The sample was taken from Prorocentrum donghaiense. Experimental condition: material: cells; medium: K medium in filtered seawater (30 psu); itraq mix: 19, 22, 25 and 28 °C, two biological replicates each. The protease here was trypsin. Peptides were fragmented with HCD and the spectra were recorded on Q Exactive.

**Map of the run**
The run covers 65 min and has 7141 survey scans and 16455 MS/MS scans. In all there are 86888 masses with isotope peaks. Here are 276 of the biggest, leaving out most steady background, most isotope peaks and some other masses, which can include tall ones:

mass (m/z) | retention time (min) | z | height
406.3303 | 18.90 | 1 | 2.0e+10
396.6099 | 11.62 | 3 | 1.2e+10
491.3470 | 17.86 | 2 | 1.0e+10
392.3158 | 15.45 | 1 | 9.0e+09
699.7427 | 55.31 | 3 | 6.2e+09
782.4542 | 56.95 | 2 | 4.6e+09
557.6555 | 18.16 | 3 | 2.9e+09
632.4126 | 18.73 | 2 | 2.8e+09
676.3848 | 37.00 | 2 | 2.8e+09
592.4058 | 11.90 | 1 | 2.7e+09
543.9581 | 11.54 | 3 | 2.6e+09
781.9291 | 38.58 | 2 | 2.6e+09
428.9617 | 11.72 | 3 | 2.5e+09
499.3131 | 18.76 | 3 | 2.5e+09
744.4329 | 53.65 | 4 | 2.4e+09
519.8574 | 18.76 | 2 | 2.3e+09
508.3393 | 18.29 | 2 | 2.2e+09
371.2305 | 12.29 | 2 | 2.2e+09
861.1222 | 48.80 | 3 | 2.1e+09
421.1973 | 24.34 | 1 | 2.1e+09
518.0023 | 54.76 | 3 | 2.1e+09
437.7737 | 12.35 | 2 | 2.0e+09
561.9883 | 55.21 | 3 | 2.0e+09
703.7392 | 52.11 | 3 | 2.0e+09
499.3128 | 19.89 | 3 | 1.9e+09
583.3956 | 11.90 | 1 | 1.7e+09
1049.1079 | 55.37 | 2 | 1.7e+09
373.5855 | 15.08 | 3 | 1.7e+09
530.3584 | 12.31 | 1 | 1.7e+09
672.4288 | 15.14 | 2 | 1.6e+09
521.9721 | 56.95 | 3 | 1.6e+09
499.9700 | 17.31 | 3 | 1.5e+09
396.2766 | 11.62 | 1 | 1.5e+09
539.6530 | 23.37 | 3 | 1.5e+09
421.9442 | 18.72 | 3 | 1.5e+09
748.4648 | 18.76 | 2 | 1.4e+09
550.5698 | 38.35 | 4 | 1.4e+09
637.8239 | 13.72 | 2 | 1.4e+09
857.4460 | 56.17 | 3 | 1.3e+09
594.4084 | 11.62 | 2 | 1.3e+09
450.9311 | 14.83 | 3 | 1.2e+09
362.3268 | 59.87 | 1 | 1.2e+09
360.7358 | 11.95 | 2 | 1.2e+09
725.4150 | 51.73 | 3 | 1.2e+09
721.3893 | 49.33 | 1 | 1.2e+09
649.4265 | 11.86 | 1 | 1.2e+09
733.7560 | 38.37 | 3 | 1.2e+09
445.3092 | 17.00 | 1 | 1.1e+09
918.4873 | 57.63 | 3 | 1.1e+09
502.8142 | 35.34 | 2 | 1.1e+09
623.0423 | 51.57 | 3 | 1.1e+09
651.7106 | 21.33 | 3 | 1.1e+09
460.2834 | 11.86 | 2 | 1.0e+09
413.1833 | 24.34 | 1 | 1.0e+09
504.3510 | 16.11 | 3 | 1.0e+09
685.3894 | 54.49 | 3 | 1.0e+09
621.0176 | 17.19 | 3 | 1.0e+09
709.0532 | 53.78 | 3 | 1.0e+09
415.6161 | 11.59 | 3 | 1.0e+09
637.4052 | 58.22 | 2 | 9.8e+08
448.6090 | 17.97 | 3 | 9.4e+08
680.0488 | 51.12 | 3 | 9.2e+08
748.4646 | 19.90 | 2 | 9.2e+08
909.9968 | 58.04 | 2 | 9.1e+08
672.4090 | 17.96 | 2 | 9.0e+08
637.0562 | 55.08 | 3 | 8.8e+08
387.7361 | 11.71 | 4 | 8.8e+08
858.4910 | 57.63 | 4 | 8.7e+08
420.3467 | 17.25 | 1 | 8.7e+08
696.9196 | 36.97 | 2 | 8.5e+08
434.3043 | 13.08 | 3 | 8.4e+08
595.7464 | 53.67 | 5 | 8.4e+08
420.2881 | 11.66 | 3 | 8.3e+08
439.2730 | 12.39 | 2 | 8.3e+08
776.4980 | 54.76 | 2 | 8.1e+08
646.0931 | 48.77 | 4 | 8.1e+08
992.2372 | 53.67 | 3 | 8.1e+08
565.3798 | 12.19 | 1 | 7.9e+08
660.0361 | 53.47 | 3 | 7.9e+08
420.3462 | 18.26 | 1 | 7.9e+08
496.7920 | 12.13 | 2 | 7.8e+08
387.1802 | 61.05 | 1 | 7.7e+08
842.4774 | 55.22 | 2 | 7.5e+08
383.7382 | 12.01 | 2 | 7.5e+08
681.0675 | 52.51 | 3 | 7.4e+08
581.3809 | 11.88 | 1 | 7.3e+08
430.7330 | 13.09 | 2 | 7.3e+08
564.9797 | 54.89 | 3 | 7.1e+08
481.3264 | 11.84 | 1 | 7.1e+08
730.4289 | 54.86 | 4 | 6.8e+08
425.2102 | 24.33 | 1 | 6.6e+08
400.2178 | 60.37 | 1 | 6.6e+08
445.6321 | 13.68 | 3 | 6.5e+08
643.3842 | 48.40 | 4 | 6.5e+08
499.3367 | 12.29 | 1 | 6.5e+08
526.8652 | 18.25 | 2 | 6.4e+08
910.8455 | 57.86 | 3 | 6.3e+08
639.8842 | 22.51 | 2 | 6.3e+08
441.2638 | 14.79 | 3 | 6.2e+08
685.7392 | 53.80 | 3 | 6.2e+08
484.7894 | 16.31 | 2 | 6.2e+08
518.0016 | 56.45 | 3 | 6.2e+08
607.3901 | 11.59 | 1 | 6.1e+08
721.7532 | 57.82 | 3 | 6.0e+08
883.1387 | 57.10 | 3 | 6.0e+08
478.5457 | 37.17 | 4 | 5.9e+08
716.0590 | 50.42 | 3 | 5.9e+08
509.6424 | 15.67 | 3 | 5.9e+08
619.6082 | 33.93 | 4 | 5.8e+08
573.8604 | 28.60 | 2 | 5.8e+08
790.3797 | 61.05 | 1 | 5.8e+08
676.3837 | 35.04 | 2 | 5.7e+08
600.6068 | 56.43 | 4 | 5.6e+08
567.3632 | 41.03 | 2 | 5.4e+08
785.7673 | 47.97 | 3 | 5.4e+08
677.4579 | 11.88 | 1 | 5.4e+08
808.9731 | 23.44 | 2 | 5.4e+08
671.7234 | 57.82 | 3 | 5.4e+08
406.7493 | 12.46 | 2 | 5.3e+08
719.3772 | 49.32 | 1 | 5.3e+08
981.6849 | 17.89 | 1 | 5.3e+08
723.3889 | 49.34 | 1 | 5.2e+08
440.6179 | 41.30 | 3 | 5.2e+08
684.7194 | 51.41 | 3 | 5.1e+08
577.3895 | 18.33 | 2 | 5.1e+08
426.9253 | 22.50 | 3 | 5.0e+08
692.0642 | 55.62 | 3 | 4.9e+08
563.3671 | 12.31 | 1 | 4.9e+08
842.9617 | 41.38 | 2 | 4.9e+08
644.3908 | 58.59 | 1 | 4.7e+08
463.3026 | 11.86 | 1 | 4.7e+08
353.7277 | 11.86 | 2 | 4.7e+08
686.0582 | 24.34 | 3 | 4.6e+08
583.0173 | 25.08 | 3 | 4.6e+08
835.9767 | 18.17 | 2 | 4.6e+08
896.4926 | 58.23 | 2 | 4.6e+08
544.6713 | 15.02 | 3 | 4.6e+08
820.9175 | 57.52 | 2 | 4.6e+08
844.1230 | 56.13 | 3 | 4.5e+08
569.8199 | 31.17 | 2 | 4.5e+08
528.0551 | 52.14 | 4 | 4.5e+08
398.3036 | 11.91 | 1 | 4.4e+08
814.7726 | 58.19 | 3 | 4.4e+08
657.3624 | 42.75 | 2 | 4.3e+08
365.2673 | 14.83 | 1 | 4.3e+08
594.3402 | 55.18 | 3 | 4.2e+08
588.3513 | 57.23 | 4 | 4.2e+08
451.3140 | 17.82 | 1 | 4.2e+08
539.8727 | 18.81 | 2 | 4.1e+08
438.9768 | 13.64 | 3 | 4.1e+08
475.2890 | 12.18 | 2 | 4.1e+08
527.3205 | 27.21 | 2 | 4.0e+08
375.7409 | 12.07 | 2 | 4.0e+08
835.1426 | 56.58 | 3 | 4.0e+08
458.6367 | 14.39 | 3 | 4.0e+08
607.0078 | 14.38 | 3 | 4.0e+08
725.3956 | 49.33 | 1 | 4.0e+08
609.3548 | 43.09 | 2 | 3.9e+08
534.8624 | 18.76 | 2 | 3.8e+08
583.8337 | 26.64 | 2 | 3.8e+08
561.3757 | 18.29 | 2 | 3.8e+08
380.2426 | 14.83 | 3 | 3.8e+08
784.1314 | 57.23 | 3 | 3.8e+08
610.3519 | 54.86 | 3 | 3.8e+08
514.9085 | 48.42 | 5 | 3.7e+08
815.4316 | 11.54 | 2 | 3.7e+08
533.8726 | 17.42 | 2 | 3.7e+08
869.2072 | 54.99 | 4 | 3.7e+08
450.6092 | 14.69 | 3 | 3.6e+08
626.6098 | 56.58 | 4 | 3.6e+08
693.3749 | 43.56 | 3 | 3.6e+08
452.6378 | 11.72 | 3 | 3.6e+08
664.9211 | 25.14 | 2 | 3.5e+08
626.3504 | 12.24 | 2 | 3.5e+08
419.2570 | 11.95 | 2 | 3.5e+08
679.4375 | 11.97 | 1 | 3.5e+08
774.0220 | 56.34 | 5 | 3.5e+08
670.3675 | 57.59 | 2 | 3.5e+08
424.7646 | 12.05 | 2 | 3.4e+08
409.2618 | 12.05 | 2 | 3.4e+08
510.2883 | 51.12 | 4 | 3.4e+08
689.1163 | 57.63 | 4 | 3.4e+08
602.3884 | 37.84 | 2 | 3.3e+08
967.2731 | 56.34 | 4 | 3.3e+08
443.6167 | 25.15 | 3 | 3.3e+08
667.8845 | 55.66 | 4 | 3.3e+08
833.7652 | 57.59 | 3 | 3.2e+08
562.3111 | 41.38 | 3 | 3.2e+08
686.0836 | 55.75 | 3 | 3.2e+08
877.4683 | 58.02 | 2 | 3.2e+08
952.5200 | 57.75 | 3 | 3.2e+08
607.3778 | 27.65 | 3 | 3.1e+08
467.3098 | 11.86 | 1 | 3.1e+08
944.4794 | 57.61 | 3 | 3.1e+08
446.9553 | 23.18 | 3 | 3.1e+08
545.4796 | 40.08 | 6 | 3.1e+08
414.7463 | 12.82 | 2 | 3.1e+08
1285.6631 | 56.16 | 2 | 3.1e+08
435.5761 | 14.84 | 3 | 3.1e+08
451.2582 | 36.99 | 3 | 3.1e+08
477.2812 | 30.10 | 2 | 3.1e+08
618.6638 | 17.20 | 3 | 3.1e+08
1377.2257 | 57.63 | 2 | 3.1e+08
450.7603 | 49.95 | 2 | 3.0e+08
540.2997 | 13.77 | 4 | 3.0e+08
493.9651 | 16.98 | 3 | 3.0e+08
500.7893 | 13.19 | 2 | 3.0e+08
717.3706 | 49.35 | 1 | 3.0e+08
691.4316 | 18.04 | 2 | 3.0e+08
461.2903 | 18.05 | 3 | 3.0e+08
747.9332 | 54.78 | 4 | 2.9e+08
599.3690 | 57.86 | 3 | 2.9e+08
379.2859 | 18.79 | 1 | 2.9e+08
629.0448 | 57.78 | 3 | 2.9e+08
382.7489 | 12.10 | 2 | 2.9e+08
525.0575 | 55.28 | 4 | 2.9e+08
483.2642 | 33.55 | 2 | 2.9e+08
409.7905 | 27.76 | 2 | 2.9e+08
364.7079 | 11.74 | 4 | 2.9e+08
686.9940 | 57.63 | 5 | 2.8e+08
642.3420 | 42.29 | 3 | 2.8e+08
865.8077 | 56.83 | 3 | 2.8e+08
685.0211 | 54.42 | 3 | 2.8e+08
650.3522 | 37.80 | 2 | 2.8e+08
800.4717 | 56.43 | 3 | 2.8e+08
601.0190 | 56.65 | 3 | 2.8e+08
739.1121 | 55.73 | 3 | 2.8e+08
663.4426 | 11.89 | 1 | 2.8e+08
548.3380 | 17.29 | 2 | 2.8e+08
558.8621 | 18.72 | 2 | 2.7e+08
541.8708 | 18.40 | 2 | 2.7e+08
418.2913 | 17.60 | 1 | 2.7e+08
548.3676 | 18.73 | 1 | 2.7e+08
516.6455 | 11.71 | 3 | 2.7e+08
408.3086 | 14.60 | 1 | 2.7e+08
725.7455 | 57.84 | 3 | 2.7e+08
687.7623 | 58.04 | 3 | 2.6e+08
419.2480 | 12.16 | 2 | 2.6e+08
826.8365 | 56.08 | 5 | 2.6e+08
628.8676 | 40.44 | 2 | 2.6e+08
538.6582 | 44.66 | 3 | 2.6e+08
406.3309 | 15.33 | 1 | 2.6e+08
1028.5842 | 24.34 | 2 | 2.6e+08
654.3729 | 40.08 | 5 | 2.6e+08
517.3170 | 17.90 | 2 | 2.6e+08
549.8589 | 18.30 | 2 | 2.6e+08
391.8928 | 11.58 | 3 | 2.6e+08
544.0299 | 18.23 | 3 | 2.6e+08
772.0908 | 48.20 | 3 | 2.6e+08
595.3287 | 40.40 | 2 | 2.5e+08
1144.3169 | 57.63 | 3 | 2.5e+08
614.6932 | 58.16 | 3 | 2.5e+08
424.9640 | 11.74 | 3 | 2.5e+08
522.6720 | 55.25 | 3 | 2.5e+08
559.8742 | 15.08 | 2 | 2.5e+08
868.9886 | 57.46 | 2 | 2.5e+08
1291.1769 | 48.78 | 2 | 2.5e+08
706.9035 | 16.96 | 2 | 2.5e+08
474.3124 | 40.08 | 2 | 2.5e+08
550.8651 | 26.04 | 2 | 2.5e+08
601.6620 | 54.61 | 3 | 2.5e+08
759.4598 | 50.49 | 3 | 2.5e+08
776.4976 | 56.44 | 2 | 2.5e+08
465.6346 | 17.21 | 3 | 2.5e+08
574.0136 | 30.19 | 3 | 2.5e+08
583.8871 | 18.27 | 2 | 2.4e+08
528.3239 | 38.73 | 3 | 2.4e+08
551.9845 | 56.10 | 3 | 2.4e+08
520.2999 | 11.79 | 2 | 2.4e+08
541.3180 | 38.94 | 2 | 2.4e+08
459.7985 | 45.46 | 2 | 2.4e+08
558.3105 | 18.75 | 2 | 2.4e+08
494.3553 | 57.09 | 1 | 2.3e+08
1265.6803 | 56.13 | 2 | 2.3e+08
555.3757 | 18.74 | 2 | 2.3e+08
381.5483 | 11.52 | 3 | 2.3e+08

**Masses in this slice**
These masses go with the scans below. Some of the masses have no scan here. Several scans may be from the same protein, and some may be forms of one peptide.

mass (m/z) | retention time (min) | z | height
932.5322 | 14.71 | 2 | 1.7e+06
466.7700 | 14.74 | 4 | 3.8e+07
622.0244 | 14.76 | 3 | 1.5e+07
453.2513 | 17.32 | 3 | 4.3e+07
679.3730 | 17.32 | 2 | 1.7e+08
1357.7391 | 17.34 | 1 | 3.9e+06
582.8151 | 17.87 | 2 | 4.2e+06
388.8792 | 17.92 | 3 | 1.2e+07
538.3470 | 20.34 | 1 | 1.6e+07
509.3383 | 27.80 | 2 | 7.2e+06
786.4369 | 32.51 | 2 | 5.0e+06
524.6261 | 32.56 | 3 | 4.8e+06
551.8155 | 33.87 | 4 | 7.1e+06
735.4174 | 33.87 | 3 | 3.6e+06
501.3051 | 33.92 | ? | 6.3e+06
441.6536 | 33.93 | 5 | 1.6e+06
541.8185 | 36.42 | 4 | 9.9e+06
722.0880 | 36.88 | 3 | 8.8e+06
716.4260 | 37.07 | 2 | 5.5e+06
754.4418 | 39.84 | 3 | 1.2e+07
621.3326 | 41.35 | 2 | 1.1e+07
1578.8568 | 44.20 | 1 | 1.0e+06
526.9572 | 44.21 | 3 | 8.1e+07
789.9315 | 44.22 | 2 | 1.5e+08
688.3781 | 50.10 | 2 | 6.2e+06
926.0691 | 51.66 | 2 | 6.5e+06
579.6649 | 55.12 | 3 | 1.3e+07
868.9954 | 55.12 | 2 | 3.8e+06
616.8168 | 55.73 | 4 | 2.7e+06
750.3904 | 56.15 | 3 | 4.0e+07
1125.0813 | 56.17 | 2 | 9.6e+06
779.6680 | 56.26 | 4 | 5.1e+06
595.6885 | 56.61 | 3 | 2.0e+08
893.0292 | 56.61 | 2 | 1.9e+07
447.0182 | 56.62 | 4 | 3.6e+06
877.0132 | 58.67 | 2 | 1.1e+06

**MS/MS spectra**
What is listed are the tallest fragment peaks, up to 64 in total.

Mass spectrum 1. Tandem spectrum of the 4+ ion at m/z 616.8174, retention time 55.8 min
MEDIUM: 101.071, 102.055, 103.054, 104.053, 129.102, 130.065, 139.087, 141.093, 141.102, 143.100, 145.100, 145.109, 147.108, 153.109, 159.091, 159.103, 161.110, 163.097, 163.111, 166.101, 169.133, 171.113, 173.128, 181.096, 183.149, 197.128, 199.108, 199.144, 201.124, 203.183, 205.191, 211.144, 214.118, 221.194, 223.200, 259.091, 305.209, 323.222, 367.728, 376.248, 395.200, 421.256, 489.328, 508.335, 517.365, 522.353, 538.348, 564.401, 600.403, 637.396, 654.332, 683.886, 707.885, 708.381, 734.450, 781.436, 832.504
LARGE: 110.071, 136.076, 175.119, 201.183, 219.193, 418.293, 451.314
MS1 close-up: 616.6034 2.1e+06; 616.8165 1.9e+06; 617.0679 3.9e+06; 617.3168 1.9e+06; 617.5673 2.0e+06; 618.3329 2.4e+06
Peaks accounted for: none made
Candidate: unidentified

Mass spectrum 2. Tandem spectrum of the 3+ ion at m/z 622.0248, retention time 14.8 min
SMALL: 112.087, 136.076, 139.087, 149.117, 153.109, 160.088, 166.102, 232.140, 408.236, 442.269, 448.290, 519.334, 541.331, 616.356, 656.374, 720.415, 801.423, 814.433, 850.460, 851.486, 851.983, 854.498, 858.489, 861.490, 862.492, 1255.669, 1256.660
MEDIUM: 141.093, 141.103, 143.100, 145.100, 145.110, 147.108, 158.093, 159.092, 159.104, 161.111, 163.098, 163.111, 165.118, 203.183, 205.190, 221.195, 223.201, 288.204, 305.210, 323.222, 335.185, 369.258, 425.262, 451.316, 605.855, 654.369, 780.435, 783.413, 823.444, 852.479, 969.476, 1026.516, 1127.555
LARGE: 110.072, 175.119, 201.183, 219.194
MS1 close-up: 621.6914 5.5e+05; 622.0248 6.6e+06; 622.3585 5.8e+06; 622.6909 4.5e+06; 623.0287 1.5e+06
Peaks accounted for: 175.119: y1+, 288.204: y2+, 425.262: y3+, 654.369: y5+, 783.413: y6+, 969.476: y7+, 1026.516: y8+, 1127.555: y9+, 369.258: b1++, 448.290: b3++, 541.331: b4++, 605.855: b5++, 656.374: b6++, 720.415: b7++, 158.093: y1-NH3+, 408.236: y3-NH3+, 780.435: b8-NH3++, 616.356: precursor-NH3+++, 110.072: H immonium, 112.087: R-NH3 immonium, 159.092: W immonium
Candidate: [+304.2054]-K[+304.2054]TGWETQHLR
How sure: high
From: Membrane magnesium transporter (PCOR1329_LOCUS67988, A0ABN9WL73, Prorocentrum cordatum)

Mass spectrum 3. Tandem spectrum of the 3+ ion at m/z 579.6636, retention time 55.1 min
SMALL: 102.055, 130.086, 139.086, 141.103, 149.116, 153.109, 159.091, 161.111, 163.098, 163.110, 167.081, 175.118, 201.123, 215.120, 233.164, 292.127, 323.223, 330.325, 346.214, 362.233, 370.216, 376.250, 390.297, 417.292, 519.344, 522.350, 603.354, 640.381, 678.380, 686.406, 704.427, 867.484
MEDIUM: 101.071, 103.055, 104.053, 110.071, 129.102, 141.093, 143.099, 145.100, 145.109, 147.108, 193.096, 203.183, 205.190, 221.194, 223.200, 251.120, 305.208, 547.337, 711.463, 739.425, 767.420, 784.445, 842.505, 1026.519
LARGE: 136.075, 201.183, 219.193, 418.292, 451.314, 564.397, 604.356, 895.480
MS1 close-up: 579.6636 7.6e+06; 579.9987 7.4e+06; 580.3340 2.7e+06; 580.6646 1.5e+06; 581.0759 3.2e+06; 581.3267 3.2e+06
Peaks accounted for: 451.314: y1+, 564.397: y2+, 711.463: y3+, 842.505: y4+, 418.292: b1+, 547.337: b2+, 604.356: b3+, 767.420: b4+, 895.480: b5+, 1026.519: b6+, 390.297: a1+, 519.344: a2+, 739.425: a4+, 867.484: a5+, 292.127: int. YQ, 101.071: Q immonium, 102.055: E immonium, 104.053: M immonium, 136.075: Y immonium, 305.208: whole tag
Candidate: [+304.2054]-LEGYQMFLK[+304.2054]
How sure: high
From: a variant or close relative of Protein translocase subunit SecA (PCOR1329_LOCUS45000, A0ABN9U4H7, Prorocentrum cordatum)

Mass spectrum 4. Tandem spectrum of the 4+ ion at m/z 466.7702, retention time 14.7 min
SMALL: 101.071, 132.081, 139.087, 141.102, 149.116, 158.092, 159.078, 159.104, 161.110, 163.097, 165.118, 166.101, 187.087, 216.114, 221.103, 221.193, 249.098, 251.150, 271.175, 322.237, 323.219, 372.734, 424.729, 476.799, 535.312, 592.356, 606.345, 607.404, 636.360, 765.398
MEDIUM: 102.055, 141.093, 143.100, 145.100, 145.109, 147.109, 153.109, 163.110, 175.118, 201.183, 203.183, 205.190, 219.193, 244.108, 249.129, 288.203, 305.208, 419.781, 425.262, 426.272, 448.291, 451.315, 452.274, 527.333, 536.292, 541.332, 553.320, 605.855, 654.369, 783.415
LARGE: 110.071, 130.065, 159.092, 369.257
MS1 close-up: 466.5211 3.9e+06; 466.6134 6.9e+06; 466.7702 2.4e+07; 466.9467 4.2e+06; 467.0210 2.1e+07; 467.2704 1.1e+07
The same neutral mass as scan 2, in a different charge state and at about the same time. Shared peaks include that scan's b3++, b4++, b5++, y1+, y2+, y3+, y5+ and y6+.
Peaks accounted for: 175.118: y1+, 288.203: y2+, 425.262: y3+, 553.320: y4+, 654.369: y5+, 783.415: y6+, 369.257: b1++, 419.781: b2++, 448.291: b3++, 541.332: b4++, 605.855: b5++, 158.092: y1-NH3+, 271.175: y2-NH3+, 535.312: y4-H2O+, 536.292: y4-NH3+, 636.360: y5-H2O+, 765.398: y6-H2O+, 159.078: int. TG, 216.114: int. GW-CO, 244.108: int. GW, 251.150: int. HL, 101.071: Q immonium, 102.055: E immonium, 110.071: H immonium, 159.092: W immonium
Candidate: [+304.2054]-K[+304.2054]TGWETQHLR
How sure: high
From: Membrane magnesium transporter (PCOR1329_LOCUS67988, A0ABN9WL73, Prorocentrum cordatum)

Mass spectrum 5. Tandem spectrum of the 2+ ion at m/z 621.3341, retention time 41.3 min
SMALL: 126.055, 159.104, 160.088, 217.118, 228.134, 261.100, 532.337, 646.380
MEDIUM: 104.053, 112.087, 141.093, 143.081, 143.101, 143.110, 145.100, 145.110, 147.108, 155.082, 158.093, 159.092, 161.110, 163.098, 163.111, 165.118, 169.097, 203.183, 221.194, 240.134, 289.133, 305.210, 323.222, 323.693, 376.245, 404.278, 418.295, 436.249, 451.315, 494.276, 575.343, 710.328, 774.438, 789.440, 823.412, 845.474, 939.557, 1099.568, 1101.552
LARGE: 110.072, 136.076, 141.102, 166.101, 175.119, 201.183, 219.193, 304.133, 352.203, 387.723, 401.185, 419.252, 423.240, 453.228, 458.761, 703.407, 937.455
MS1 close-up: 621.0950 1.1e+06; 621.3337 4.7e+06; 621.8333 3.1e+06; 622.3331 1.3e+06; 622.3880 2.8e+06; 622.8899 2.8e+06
Peaks accounted for: 175.119: y1+, 453.228: y3+, 710.328: y6+, 823.412: y7+, 419.252: b1+, 532.337: b2+, 789.440: b5+, 158.093: y1-NH3+, 289.133: y2-NH3+, 104.053: M immonium, 112.087: R-NH3 immonium, 305.210: whole tag
Candidate: [+304.2054]-NLAADFMR
How sure: fairly high
From: RNA helicase (PCOR1329_LOCUS23537, A0ABN9RTA6, Prorocentrum cordatum)

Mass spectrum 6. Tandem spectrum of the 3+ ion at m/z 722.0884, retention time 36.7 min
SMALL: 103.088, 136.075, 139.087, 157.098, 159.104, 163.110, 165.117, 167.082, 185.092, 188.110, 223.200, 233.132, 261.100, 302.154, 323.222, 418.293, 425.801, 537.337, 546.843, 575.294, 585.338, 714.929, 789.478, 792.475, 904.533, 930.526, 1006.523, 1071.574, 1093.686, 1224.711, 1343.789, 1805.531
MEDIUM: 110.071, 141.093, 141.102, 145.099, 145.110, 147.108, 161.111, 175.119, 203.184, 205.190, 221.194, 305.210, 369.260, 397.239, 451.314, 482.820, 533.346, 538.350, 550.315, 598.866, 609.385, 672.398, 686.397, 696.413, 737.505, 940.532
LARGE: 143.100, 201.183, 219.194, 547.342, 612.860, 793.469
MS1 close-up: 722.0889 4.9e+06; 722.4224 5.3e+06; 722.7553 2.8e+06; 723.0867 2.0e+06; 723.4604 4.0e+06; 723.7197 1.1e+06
Peaks accounted for: 451.314: y1+, 538.350: y2+, 609.385: y3+, 696.413: y4+, 793.469: y5+, 397.239: y5++, 940.532: y6+, 1071.574: y7+, 737.505: b1+, 369.260: b1++, 425.801: b2++, 482.820: b3++, 1093.686: b4+, 547.342: b4++, 1224.711: b5+, 612.860: b5++, 686.397: b6++, 305.210: whole tag
Candidate: [+304.2054]-K[+304.2054]LNEMFPSASK[+304.2054]
How sure: high
From: Protein kinase domain-containing protein (PCOR1329_LOCUS54166, A0ABN9V5Q1, Prorocentrum cordatum)

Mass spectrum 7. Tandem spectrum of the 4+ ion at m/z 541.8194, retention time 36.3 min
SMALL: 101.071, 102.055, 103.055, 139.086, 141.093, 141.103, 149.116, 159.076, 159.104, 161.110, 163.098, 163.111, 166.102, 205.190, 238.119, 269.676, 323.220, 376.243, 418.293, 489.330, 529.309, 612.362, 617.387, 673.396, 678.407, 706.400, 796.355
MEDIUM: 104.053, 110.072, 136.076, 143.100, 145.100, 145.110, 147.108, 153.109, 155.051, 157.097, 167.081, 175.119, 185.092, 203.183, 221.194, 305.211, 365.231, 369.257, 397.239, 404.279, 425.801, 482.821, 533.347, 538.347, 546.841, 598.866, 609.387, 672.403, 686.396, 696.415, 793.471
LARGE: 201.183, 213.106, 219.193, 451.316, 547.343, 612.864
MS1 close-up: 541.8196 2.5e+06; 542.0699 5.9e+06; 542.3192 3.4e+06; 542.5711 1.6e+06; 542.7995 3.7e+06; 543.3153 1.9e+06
Same neutral mass as scan 6, at another charge and at about the same time. Recurring here: scan 6's b5++, b6++, y1+, y2+, y3+, y4+, y5+ and y5++.
Peaks accounted for: 451.316: y1+, 538.347: y2+, 269.676: y2++, 609.387: y3+, 696.415: y4+, 793.471: y5+, 397.239: y5++, 369.257: b1++, 425.801: b2++, 482.821: b3++, 547.343: b4++, 612.864: b5++, 686.396: b6++, 678.407: y4-H2O+, 102.055: E immonium, 104.053: M immonium, 305.211: whole tag
Candidate: [+304.2054]-K[+304.2054]LNEMFPSASK[+304.2054]
How sure: high
From: Protein kinase domain-containing protein (PCOR1329_LOCUS54166, A0ABN9V5Q1, Prorocentrum cordatum)

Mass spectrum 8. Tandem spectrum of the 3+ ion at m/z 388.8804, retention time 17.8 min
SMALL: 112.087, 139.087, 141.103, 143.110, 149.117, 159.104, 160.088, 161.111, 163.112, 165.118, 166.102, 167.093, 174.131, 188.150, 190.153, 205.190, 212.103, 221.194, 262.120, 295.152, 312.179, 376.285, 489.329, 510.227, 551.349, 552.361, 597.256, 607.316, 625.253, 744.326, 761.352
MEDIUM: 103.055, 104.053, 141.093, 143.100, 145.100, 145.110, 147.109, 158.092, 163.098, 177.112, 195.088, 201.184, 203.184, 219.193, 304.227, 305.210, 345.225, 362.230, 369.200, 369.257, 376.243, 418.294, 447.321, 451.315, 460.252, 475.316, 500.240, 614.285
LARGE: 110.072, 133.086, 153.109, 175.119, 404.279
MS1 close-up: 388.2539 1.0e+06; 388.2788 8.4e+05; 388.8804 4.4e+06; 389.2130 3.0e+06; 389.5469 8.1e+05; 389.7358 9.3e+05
Peaks accounted for: 175.119: y1+, 312.179: y2+, 369.200: y3+, 500.240: y4+, 614.285: y5+, 761.352: y6+, 404.279: b1+, 551.349: b2+, 158.092: y1-NH3+, 295.152: y2-NH3+, 597.256: y5-NH3+, 744.326: y6-NH3+, 376.285: a1+, 104.053: M immonium, 110.072: H immonium, 112.087: R-NH3 immonium, 305.210: whole tag
Candidate: [+304.2054]-VFNMGHR
How sure: fairly high
From: phosphoribosylformylglycinamidine cyclo-ligase (PCOR1329_LOCUS30984, A0ABN9SMZ1, Prorocentrum cordatum)

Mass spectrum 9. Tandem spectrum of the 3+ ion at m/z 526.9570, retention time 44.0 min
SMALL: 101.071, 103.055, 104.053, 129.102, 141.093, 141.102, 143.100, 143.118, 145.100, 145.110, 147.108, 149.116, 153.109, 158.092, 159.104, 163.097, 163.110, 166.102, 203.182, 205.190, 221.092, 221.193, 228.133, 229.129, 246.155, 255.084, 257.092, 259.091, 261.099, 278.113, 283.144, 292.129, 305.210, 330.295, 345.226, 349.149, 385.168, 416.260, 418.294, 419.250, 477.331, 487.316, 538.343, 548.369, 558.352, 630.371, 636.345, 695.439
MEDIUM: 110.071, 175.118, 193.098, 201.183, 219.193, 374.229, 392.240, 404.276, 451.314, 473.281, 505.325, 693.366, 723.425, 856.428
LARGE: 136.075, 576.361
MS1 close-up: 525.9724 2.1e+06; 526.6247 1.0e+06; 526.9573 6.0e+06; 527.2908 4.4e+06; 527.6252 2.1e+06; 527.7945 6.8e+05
Peaks accounted for: 175.118: y1+, 246.155: y2+, 345.226: y3+, 416.260: y4+, 473.281: y5+, 636.345: y6+, 693.366: y7+, 856.428: y8+, 392.240: b1+, 505.325: b2+, 576.361: b3+, 723.425: b4+, 158.092: y1-NH3+, 229.129: y2-NH3+, 487.316: b2-H2O+, 558.352: b3-H2O+, 477.331: a2+, 548.369: a3+, 695.439: a4+, 193.098: int. YG-CO, 221.092: int. YG, 228.133: int. GAV, 278.113: int. GYG, 292.129: int. YGA, 349.149: int. GYGA, 136.075: Y immonium, 305.210: whole tag
Candidate: [+304.2054]-SIAFYGYGAVAR
How sure: high
From: Phosphoglycerate dehydrogenase (PCOR1329_LOCUS42855, A0ABN9TVY6, Prorocentrum cordatum)

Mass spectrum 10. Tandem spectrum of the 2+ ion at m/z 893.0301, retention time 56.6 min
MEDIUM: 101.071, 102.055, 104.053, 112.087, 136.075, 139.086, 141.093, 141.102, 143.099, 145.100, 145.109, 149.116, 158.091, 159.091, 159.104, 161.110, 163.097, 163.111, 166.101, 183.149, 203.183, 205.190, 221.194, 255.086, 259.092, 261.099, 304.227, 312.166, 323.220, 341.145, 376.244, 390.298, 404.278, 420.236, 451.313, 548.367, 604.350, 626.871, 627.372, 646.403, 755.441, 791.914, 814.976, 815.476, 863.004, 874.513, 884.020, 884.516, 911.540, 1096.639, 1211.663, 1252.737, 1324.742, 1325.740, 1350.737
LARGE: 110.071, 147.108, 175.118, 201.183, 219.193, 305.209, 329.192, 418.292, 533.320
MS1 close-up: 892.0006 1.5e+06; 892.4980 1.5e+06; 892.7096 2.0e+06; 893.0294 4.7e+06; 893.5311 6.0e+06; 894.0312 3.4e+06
Peaks accounted for: 175.118: y1+, 329.192: y3+, 911.540: y8+, 1252.737: y11+, 626.871: y11++, 418.292: b1+, 533.320: b2+, 646.403: b3+, 874.513: b5+, 158.091: y1-NH3+, 312.166: y3-NH3+, 1350.737: y12-NH3+, 390.298: a1+, 884.020: precursor-H2O++, 884.516: precursor-NH3++, 102.055: E immonium, 112.087: R-NH3 immonium, 305.209: whole tag, 627.372: y11++ isotope
Candidate: [+304.2054]-IDILDEALLRPGR
How sure: high
From: AAA+ ATPase domain-containing protein (PCOR1329_LOCUS61818, A0ABN9VZQ6, Prorocentrum cordatum)

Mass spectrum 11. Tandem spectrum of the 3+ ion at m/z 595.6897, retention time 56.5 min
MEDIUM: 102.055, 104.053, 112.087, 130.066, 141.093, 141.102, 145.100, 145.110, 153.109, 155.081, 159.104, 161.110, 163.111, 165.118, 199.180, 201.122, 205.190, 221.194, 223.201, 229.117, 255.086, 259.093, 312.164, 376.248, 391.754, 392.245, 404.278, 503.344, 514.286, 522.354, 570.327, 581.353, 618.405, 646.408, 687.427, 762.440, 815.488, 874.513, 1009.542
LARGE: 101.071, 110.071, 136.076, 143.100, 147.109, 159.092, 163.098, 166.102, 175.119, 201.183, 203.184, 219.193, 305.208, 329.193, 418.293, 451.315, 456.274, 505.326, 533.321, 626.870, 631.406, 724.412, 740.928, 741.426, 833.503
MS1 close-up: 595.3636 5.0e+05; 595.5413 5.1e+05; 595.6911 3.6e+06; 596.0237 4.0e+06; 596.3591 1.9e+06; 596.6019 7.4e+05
The same neutral mass as scan 10, in a different charge state and at about the same time. The peaks in common include that scan's b1+, b2+, b3+, b5+, y1+, y3+ and y11++.
Peaks accounted for: 175.119: y1+, 329.193: y3+, 391.754: y7++, 456.274: y8++, 570.327: y10++, 626.870: y11++, 418.293: b1+, 533.321: b2+, 646.408: b3+, 874.513: b5+, 312.164: y3-NH3+, 581.353: y5-NH3+, 1009.542: y9-NH3+, 505.326: a2+, 618.405: a3+, 102.055: E immonium, 112.087: R-NH3 immonium
Candidate: [+304.2054]-IDILDEALLRPGR
How sure: high
From: AAA+ ATPase domain-containing protein (PCOR1329_LOCUS61818, A0ABN9VZQ6, Prorocentrum cordatum)

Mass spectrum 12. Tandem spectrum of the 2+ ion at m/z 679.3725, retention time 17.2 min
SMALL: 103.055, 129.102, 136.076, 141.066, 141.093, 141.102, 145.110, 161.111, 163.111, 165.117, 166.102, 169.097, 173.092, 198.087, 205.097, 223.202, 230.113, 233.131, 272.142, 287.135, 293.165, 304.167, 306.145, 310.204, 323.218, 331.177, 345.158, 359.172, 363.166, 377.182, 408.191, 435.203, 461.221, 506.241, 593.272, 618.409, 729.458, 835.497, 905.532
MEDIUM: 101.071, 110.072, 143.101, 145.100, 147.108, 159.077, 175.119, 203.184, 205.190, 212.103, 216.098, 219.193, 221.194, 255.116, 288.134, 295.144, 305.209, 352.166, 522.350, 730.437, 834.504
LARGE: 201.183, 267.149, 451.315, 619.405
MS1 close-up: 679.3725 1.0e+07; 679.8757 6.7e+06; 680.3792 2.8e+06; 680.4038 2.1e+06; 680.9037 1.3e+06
Peaks accounted for: 451.315: y1+, 522.350: y2+, 619.405: y3+, 834.504: y5+, 905.532: y6+, 295.144: b2+, 352.166: b3+, 729.458: y4-H2O+, 730.437: y4-NH3+, 435.203: b4-H2O+, 506.241: b5-H2O+, 593.272: b6-H2O+, 267.149: a2+, 141.066: int. GT-H2O, 141.102: int. PA-CO, 159.077: int. GT, 169.097: int. PA, 173.092: int. TA, 198.087: int. SQ-H2O, 205.097: int. FG, 212.103: int. GTA-H2O, 216.098: int. SQ, 230.113: int. GTA, 287.135: int. ASQ, 288.134: int. FGT-H2O, 306.145: int. FGT, 377.182: int. FGTA, 101.071: Q immonium, 305.209: whole tag
Candidate: FFGTASQPAK[+304.2054]
How sure: high
From: 60S ribosomal protein L3 (PCOR1329_LOCUS8019, A0ABN9Q1V9, Prorocentrum cordatum)

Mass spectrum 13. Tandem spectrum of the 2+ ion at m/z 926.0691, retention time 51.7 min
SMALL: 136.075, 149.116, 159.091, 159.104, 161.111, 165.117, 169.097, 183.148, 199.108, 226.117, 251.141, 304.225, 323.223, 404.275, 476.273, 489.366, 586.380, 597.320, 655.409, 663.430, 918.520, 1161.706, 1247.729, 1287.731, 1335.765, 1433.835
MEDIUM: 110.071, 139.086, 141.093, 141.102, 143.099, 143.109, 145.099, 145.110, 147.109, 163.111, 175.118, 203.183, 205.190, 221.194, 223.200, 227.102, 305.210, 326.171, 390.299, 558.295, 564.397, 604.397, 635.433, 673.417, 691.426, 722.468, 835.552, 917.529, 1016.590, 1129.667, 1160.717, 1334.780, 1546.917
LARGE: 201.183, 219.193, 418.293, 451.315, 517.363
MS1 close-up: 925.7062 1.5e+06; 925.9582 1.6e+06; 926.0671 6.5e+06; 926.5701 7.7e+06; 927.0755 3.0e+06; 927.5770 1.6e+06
Peaks accounted for: 451.315: y1+, 564.397: y2+, 635.433: y3+, 722.468: y4+, 835.552: y5+, 1160.717: y8+, 1247.729: y9+, 1334.780: y10+, 1433.835: y11+, 418.293: b1+, 517.363: b2+, 604.397: b3+, 691.426: b4+, 917.529: b6+, 1016.590: b7+, 1129.667: b8+, 1287.731: b10+, 586.380: b3-H2O+, 673.417: b4-H2O+, 390.299: a1+, 489.366: a2+, 663.430: a4+, 199.108: int. PE-CO, 227.102: int. PE, 326.171: int. PEV, 597.320: int. PEVLSA, 305.210: whole tag
Candidate: [+304.2054]-LVSSPEVLSAIK[+304.2054]
How sure: high
From: PCI domain-containing protein (PCOR1329_LOCUS40557, A0ABN9TNP5, Prorocentrum cordatum)

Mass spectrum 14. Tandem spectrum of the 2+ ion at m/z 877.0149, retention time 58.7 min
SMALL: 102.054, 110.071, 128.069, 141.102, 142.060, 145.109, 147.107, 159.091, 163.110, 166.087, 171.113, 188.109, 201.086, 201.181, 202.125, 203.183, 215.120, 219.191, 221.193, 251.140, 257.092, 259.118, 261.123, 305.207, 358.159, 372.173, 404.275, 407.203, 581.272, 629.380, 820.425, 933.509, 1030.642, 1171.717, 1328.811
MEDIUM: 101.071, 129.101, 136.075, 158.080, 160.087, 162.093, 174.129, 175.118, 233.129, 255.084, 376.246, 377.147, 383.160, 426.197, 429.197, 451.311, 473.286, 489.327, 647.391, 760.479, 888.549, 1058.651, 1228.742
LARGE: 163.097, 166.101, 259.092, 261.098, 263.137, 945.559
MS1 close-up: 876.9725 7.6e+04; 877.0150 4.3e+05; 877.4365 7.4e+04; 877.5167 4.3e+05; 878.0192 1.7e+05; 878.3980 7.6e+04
Peaks accounted for: 166.087: y1+, 263.137: y2+, 426.197: y3+, 376.246: b1+, 489.327: b2+, 647.391: b4+, 760.479: b5+, 888.549: b6+, 945.559: b7+, 1058.651: b8+, 1171.717: b9+, 1228.742: b10+, 629.380: b4-H2O+, 1030.642: a8+, 101.071: Q immonium, 136.075: Y immonium
Candidate: [+304.2054]-ALGTLQGLLGVYPF
How sure: high
From: Opine dehydrogenase domain-containing protein (PCOR1329_LOCUS8289, A0ABN9Q5R4, Prorocentrum cordatum)

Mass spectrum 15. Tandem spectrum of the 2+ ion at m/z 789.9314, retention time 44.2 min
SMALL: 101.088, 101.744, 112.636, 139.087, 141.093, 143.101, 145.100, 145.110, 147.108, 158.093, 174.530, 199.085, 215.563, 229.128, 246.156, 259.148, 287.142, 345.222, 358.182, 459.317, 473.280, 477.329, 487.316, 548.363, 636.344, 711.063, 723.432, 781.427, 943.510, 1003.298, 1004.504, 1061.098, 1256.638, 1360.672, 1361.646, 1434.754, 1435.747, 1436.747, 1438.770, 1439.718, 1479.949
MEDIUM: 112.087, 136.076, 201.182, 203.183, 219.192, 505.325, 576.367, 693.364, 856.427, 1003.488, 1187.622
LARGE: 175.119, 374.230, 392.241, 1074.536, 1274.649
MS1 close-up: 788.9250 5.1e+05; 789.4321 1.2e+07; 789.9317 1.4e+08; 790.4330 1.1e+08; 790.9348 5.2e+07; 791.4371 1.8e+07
Same neutral mass as scan 9, at another charge and at about the same time. Shared peaks include scan 9's b4+, y1+, y2+, y3+, y5+, y6+, y7+ and y8+.
Peaks accounted for: 175.119: y1+, 246.156: y2+, 345.222: y3+, 473.280: y5+, 636.344: y6+, 693.364: y7+, 856.427: y8+, 1003.488: y9+, 1074.536: y10+, 1187.622: y11+, 392.241: b1+, 505.325: b2+, 576.367: b3+, 723.432: b4+, 943.510: b6+, 158.093: y1-NH3+, 229.128: y2-NH3+, 487.316: b2-H2O+, 477.329: a2+, 548.363: a3+, 781.427: precursor-NH3++, 112.087: R-NH3 immonium, 136.076: Y immonium
Candidate: [+304.2054]-SIAFYGYGAVAR
How sure: high
From: Phosphoglycerate dehydrogenase (PCOR1329_LOCUS42855, A0ABN9TVY6, Prorocentrum cordatum)

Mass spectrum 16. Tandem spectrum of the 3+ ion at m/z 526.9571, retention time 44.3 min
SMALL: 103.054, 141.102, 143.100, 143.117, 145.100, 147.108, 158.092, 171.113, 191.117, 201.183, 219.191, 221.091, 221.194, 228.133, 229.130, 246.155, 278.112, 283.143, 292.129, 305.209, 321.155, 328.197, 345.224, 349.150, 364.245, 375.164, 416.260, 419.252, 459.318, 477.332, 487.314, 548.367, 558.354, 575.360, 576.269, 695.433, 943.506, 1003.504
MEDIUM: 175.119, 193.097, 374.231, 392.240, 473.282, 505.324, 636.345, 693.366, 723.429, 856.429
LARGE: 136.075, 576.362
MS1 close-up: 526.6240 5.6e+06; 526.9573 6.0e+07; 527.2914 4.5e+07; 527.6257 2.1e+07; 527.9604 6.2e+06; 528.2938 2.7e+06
Same precursor as scan 9 and at about the same time. Shared peaks include scan 9's y1+, y2+, y3+, y4+, y5+, y6+, y7+ and y8+.
Peaks accounted for: 175.119: y1+, 246.155: y2+, 345.224: y3+, 416.260: y4+, 473.282: y5+, 636.345: y6+, 693.366: y7+, 856.429: y8+, 1003.504: y9+, 392.240: b1+, 505.324: b2+, 576.362: b3+, 723.429: b4+, 943.506: b6+, 158.092: y1-NH3+, 229.130: y2-NH3+, 328.197: y3-NH3+, 487.314: b2-H2O+, 558.354: b3-H2O+, 364.245: a1+, 477.332: a2+, 548.367: a3+, 695.433: a4+, 143.117: int. AV-CO, 171.113: int. AV, 193.097: int. YG-CO, 221.091: int. YG, 228.133: int. GAV, 278.112: int. GYG, 292.129: int. YGA, 349.150: int. GYGA, 136.075: Y immonium, 305.209: whole tag
Candidate: [+304.2054]-SIAFYGYGAVAR
How sure: high
From: Phosphoglycerate dehydrogenase (PCOR1329_LOCUS42855, A0ABN9TVY6, Prorocentrum cordatum)

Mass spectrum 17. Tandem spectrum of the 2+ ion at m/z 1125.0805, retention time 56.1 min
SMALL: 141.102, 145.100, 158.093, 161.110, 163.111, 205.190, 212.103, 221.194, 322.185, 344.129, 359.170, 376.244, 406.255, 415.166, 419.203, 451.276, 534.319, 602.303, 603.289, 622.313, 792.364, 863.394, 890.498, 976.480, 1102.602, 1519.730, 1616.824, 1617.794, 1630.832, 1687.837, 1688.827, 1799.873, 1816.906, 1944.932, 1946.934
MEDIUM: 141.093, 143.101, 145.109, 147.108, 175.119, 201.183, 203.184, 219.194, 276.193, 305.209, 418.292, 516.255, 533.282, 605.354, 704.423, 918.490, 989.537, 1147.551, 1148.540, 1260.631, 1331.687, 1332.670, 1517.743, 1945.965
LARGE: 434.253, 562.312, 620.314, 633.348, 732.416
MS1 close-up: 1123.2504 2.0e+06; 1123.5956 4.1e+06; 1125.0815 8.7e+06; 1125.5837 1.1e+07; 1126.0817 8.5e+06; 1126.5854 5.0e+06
Peaks accounted for: 175.119: y1+, 322.185: y2+, 533.282: y4+, 620.314: y5+, 792.364: y7+, 863.394: y8+, 976.480: y9+, 1147.551: y11+, 1260.631: y12+, 1331.687: y13+, 1517.743: y14+, 1616.824: y15+, 1687.837: y16+, 434.253: b1+, 562.312: b2+, 633.348: b3+, 732.416: b4+, 918.490: b5+, 989.537: b6+, 1102.602: b7+, 158.093: y1-NH3+, 419.203: y3-NH3+, 516.255: y4-NH3+, 602.303: y5-H2O+, 603.289: y5-NH3+, 622.313: y12-NH3++, 406.255: a1+, 534.319: a2+, 605.354: a3+, 704.423: a4+, 890.498: a5+, 212.103: int. PN, 359.170: int. PNF, 305.209: whole tag, 1688.827: y16+ isotope
Candidate: [+304.2054]-EQAVWALGNIAGDSPNFR
How sure: high
From: IBB domain-containing protein (PCOR1329_LOCUS59220, A0ABN9VMX3, Prorocentrum cordatum)

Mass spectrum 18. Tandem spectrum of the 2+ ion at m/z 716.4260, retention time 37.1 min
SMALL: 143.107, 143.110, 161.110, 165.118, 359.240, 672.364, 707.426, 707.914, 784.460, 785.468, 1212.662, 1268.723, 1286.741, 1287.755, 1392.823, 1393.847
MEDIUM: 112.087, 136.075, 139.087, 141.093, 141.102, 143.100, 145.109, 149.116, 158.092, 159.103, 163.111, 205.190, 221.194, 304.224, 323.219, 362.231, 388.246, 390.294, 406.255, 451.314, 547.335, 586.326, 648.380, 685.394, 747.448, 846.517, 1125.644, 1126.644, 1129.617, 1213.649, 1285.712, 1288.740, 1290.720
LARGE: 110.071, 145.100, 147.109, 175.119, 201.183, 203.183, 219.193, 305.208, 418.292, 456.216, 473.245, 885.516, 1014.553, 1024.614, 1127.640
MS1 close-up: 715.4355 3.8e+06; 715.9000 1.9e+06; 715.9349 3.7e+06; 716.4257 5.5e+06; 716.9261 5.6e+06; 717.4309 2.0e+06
Peaks accounted for: 175.119: y1+, 473.245: y4+, 586.326: y5+, 685.394: y6+, 784.460: y7+, 885.516: y8+, 1014.553: y9+, 418.292: b1+, 547.335: b2+, 648.380: b3+, 747.448: b4+, 846.517: b5+, 158.092: y1-NH3+, 456.216: y4-NH3+, 390.294: a1+, 707.914: precursor-NH3++, 112.087: R-NH3 immonium, 305.208: whole tag, 785.468: y7+ isotope
Candidate: [+304.2054]-IETVVIPSNR
How sure: high
From: Protein translocase subunit SecA (PCOR1329_LOCUS45000, A0ABN9U4H7, Prorocentrum cordatum)

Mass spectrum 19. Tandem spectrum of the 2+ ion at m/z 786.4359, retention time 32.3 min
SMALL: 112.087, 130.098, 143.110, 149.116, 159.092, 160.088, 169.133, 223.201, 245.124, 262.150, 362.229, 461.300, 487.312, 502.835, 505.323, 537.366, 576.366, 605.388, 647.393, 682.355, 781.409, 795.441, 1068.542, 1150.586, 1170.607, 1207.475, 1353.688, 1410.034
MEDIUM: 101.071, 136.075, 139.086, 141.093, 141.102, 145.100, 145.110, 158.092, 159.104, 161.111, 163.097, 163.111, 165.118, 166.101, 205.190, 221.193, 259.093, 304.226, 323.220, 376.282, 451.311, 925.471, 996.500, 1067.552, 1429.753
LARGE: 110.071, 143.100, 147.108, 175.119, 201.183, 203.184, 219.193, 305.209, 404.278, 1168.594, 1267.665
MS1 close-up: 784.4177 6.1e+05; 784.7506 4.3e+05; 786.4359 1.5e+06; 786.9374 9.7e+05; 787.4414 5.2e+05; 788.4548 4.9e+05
Peaks accounted for: 175.119: y1+, 262.150: y2+, 682.355: y6+, 781.409: y7+, 925.471: y9+, 996.500: y10+, 1067.552: y11+, 1168.594: y12+, 404.278: b1+, 505.323: b2+, 576.366: b3+, 647.393: b4+, 158.092: y1-NH3+, 245.124: y2-NH3+, 1150.586: y12-H2O+, 487.312: b2-H2O+, 376.282: a1+, 112.087: R-NH3 immonium, 136.075: Y immonium, 305.209: whole tag
Candidate: [+304.2054]-VTAAGSVSAYVSR
How sure: high
From: DNA/RNA-binding protein Alba-like domain-containing protein (PCOR1329_LOCUS14942, A0ABN9QU43, Prorocentrum cordatum)

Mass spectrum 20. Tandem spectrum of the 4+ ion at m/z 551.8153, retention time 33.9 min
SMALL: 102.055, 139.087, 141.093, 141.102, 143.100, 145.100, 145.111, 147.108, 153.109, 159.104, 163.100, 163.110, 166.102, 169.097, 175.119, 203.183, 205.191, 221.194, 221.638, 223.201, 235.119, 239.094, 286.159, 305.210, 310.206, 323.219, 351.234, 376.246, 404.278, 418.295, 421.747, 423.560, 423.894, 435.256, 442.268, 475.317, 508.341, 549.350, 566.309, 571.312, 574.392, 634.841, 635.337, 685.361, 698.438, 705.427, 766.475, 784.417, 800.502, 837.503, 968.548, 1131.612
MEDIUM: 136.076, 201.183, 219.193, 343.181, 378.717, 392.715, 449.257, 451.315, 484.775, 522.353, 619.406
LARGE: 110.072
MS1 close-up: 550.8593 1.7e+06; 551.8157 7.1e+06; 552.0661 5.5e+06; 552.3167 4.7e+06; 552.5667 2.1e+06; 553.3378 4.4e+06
Peaks accounted for: 451.315: y1+, 522.353: y2+, 619.406: y3+, 310.206: y3++, 766.475: y4+, 837.503: y5+, 442.268: b1+, 221.638: b1++, 571.312: b2+, 286.159: b2++, 685.361: b3+, 343.181: b3++, 784.417: b4+, 392.715: b4++, 449.257: b5++, 968.548: b6+, 484.775: b6++, 1131.612: b7+, 566.309: b7++, 634.841: b8++, 423.560: b8+++, 141.102: int. PA-CO, 169.097: int. PA, 102.055: E immonium, 110.072: H immonium, 136.076: Y immonium, 305.210: whole tag, 423.894: b8+++ isotope, 635.337: b8++ isotope
Candidate: [+304.2054]-HENVIAYHVAFPAK[+304.2054]
How sure: high
From: Protein kinase domain-containing protein (PCOR1329_LOCUS58814, A0ABN9VK89, Prorocentrum cordatum)

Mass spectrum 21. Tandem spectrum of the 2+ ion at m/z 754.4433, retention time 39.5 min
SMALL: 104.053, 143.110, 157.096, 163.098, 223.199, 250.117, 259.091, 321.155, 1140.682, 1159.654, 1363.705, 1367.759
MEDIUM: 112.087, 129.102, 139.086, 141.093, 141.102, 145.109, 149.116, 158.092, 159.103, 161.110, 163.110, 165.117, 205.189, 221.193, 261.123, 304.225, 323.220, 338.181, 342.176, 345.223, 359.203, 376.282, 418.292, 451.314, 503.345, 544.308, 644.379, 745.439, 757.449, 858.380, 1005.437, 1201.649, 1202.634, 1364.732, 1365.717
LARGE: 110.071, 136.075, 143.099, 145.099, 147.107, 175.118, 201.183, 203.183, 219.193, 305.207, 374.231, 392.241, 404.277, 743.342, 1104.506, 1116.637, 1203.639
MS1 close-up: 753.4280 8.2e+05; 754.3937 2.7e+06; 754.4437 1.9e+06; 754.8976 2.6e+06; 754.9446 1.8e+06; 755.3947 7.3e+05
Peaks accounted for: none made
Candidate: not identified

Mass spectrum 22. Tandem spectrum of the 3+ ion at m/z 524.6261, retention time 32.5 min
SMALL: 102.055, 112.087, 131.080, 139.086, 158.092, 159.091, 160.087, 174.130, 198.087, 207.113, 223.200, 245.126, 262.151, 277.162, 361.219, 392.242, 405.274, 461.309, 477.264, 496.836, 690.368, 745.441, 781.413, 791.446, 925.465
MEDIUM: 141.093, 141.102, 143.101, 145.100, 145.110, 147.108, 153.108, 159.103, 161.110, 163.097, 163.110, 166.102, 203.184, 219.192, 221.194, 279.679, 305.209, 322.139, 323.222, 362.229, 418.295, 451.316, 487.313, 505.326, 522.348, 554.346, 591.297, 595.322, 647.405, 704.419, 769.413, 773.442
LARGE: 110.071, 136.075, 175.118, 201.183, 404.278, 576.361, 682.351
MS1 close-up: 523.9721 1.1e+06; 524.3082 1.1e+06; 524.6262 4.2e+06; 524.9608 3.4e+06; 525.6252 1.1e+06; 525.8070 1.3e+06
The same neutral mass as scan 19, in a different charge state and at about the same time. Recurring here: that scan's b2+, b3+, b4+, y1+, y2+, y6+, y7+ and y9+.
Peaks accounted for: 175.118: y1+, 262.151: y2+, 361.219: y3+, 595.322: y5+, 682.351: y6+, 781.413: y7+, 925.465: y9+, 404.278: b1+, 505.326: b2+, 576.361: b3+, 647.405: b4+, 704.419: b5+, 791.446: b6+, 158.092: y1-NH3+, 245.126: y2-NH3+, 487.313: b2-H2O+, 773.442: b6-H2O+, 322.139: int. SAY, 112.087: R-NH3 immonium, 136.075: Y immonium, 305.209: whole tag
Candidate: [+304.2054]-VTAAGSVSAYVSR
How sure: high
From: DNA/RNA-binding protein Alba-like domain-containing protein (PCOR1329_LOCUS14942, A0ABN9QU43, Prorocentrum cordatum)

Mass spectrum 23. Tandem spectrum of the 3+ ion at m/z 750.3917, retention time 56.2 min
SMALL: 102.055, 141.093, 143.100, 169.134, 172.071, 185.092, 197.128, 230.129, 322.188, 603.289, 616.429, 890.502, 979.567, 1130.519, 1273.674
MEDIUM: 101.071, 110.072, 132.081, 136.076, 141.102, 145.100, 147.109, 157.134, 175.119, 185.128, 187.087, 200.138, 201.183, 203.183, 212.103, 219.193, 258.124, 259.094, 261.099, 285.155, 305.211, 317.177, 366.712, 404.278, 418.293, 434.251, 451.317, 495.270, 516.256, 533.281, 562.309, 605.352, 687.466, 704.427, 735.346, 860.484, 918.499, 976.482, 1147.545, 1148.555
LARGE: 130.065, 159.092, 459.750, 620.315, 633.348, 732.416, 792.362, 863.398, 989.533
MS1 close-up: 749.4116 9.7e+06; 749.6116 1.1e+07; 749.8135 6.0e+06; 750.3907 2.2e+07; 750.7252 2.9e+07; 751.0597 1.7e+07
The same neutral mass as scan 17, at another charge and at about the same time. The peaks in common include that scan's y1+, y2+, y4+, y5+, y7+, y8+, y9+ and y11+.
Peaks accounted for: 175.119: y1+, 322.188: y2+, 533.281: y4+, 620.315: y5+, 735.346: y6+, 792.362: y7+, 863.398: y8+, 976.482: y9+, 1147.545: y11+, 434.251: b1+, 562.309: b2+, 633.348: b3+, 732.416: b4+, 918.499: b5+, 989.533: b6+, 1273.674: b9+, 516.256: y4-NH3+, 603.289: y5-NH3+, 1130.519: y11-NH3+, 605.352: a3+, 704.427: a4+, 890.502: a5+, 157.134: int. AL-CO, 172.071: int. GN, 185.092: int. SP, 185.128: int. AL, 212.103: int. PN, 230.129: int. WA-CO, 258.124: int. WA, 285.155: int. LGN, 101.071: Q immonium, 102.055: E immonium, 159.092: W immonium, 305.211: whole tag, 1148.555: y11+ isotope
Candidate: [+304.2054]-EQAVWALGNIAGDSPNFR
How sure: high
From: IBB domain-containing protein (PCOR1329_LOCUS59220, A0ABN9VMX3, Prorocentrum cordatum)

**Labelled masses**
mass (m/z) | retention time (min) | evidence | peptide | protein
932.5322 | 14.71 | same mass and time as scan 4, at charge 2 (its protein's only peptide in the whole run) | [+304.2054]-K[+304.2054]TGWETQHLR | Membrane magnesium transporter (A0ABN9WL73) (rests on one peptide)
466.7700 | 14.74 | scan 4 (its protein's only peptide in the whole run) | [+304.2054]-K[+304.2054]TGWETQHLR | Membrane magnesium transporter (A0ABN9WL73) (rests on one peptide)
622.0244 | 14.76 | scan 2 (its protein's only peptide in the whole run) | [+304.2054]-K[+304.2054]TGWETQHLR | Membrane magnesium transporter (A0ABN9WL73) (rests on one peptide)
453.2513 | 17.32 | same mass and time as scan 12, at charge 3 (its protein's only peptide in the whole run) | FFGTASQPAK[+304.2054] | 60S ribosomal protein L3 (A0ABN9Q1V9) (rests on one peptide)
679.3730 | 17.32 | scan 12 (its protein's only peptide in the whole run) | FFGTASQPAK[+304.2054] | 60S ribosomal protein L3 (A0ABN9Q1V9) (rests on one peptide)
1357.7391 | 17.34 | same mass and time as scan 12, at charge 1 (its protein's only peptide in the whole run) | FFGTASQPAK[+304.2054] | 60S ribosomal protein L3 (A0ABN9Q1V9) (rests on one peptide)
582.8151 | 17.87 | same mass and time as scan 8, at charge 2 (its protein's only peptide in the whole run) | [+304.2054]-VFNMGHR | phosphoribosylformylglycinamidine cyclo-ligase (A0ABN9SMZ1) (rests on one peptide)
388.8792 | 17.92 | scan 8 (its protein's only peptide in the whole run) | [+304.2054]-VFNMGHR | phosphoribosylformylglycinamidine cyclo-ligase (A0ABN9SMZ1) (rests on one peptide)
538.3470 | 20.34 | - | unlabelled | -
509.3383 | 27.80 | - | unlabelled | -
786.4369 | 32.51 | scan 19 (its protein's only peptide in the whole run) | [+304.2054]-VTAAGSVSAYVSR | DNA/RNA-binding protein Alba-like domain-containing protein (A0ABN9QU43) (rests on one peptide)
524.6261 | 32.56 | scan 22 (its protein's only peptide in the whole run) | [+304.2054]-VTAAGSVSAYVSR | DNA/RNA-binding protein Alba-like domain-containing protein (A0ABN9QU43) (rests on one peptide)
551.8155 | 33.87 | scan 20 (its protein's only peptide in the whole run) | [+304.2054]-HENVIAYHVAFPAK[+304.2054] | Protein kinase domain-containing protein (A0ABN9VK89) (rests on one peptide)
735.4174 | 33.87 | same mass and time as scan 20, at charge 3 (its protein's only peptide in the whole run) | [+304.2054]-HENVIAYHVAFPAK[+304.2054] | Protein kinase domain-containing protein (A0ABN9VK89) (rests on one peptide)
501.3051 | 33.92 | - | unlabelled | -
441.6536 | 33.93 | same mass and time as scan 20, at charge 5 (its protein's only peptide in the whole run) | [+304.2054]-HENVIAYHVAFPAK[+304.2054] | Protein kinase domain-containing protein (A0ABN9VK89) (rests on one peptide)
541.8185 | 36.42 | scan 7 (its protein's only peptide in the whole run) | [+304.2054]-K[+304.2054]LNEMFPSASK[+304.2054] | Protein kinase domain-containing protein (A0ABN9V5Q1) (rests on one peptide)
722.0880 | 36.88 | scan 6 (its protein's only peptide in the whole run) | [+304.2054]-K[+304.2054]LNEMFPSASK[+304.2054] | Protein kinase domain-containing protein (A0ABN9V5Q1) (rests on one peptide)
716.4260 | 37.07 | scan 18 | [+304.2054]-IETVVIPSNR | Protein translocase subunit SecA (A0ABN9U4H7)
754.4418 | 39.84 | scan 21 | unlabelled | -
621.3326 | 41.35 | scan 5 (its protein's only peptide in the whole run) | [+304.2054]-NLAADFMR | RNA helicase (A0ABN9RTA6) (rests on one peptide)
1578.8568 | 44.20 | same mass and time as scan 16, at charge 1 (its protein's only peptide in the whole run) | [+304.2054]-SIAFYGYGAVAR | Phosphoglycerate dehydrogenase (A0ABN9TVY6) (rests on one peptide)
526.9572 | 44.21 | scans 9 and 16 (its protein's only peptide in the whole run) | [+304.2054]-SIAFYGYGAVAR | Phosphoglycerate dehydrogenase (A0ABN9TVY6) (rests on one peptide)
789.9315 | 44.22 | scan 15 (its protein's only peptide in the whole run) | [+304.2054]-SIAFYGYGAVAR | Phosphoglycerate dehydrogenase (A0ABN9TVY6) (rests on one peptide)
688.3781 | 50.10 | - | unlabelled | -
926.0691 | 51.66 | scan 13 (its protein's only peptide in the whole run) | [+304.2054]-LVSSPEVLSAIK[+304.2054] | PCI domain-containing protein (A0ABN9TNP5) (rests on one peptide)
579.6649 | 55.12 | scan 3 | [+304.2054]-LEGYQMFLK[+304.2054] | a variant or close relative of Protein translocase subunit SecA (A0ABN9U4H7)
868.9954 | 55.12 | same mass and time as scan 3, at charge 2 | [+304.2054]-LEGYQMFLK[+304.2054] | a variant or close relative of Protein translocase subunit SecA (A0ABN9U4H7)
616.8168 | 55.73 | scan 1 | unlabelled | -
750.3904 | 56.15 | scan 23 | [+304.2054]-EQAVWALGNIAGDSPNFR | IBB domain-containing protein (A0ABN9VMX3)
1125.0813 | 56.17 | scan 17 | [+304.2054]-EQAVWALGNIAGDSPNFR | IBB domain-containing protein (A0ABN9VMX3)
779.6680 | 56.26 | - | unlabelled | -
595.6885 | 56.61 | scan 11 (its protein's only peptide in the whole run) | [+304.2054]-IDILDEALLRPGR | AAA+ ATPase domain-containing protein (A0ABN9VZQ6) (rests on one peptide)
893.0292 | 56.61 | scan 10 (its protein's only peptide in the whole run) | [+304.2054]-IDILDEALLRPGR | AAA+ ATPase domain-containing protein (A0ABN9VZQ6) (rests on one peptide)
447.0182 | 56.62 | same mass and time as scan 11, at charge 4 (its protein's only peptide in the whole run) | [+304.2054]-IDILDEALLRPGR | AAA+ ATPase domain-containing protein (A0ABN9VZQ6) (rests on one peptide)
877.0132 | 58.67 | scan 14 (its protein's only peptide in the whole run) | [+304.2054]-ALGTLQGLLGVYPF | Opine dehydrogenase domain-containing protein (A0ABN9Q5R4) (rests on one peptide)

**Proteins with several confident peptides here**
- Scans 3 and 18: 2 peptides of Protein translocase subunit SecA (PCOR1329_LOCUS45000, A0ABN9U4H7, Prorocentrum cordatum) or of its close relatives.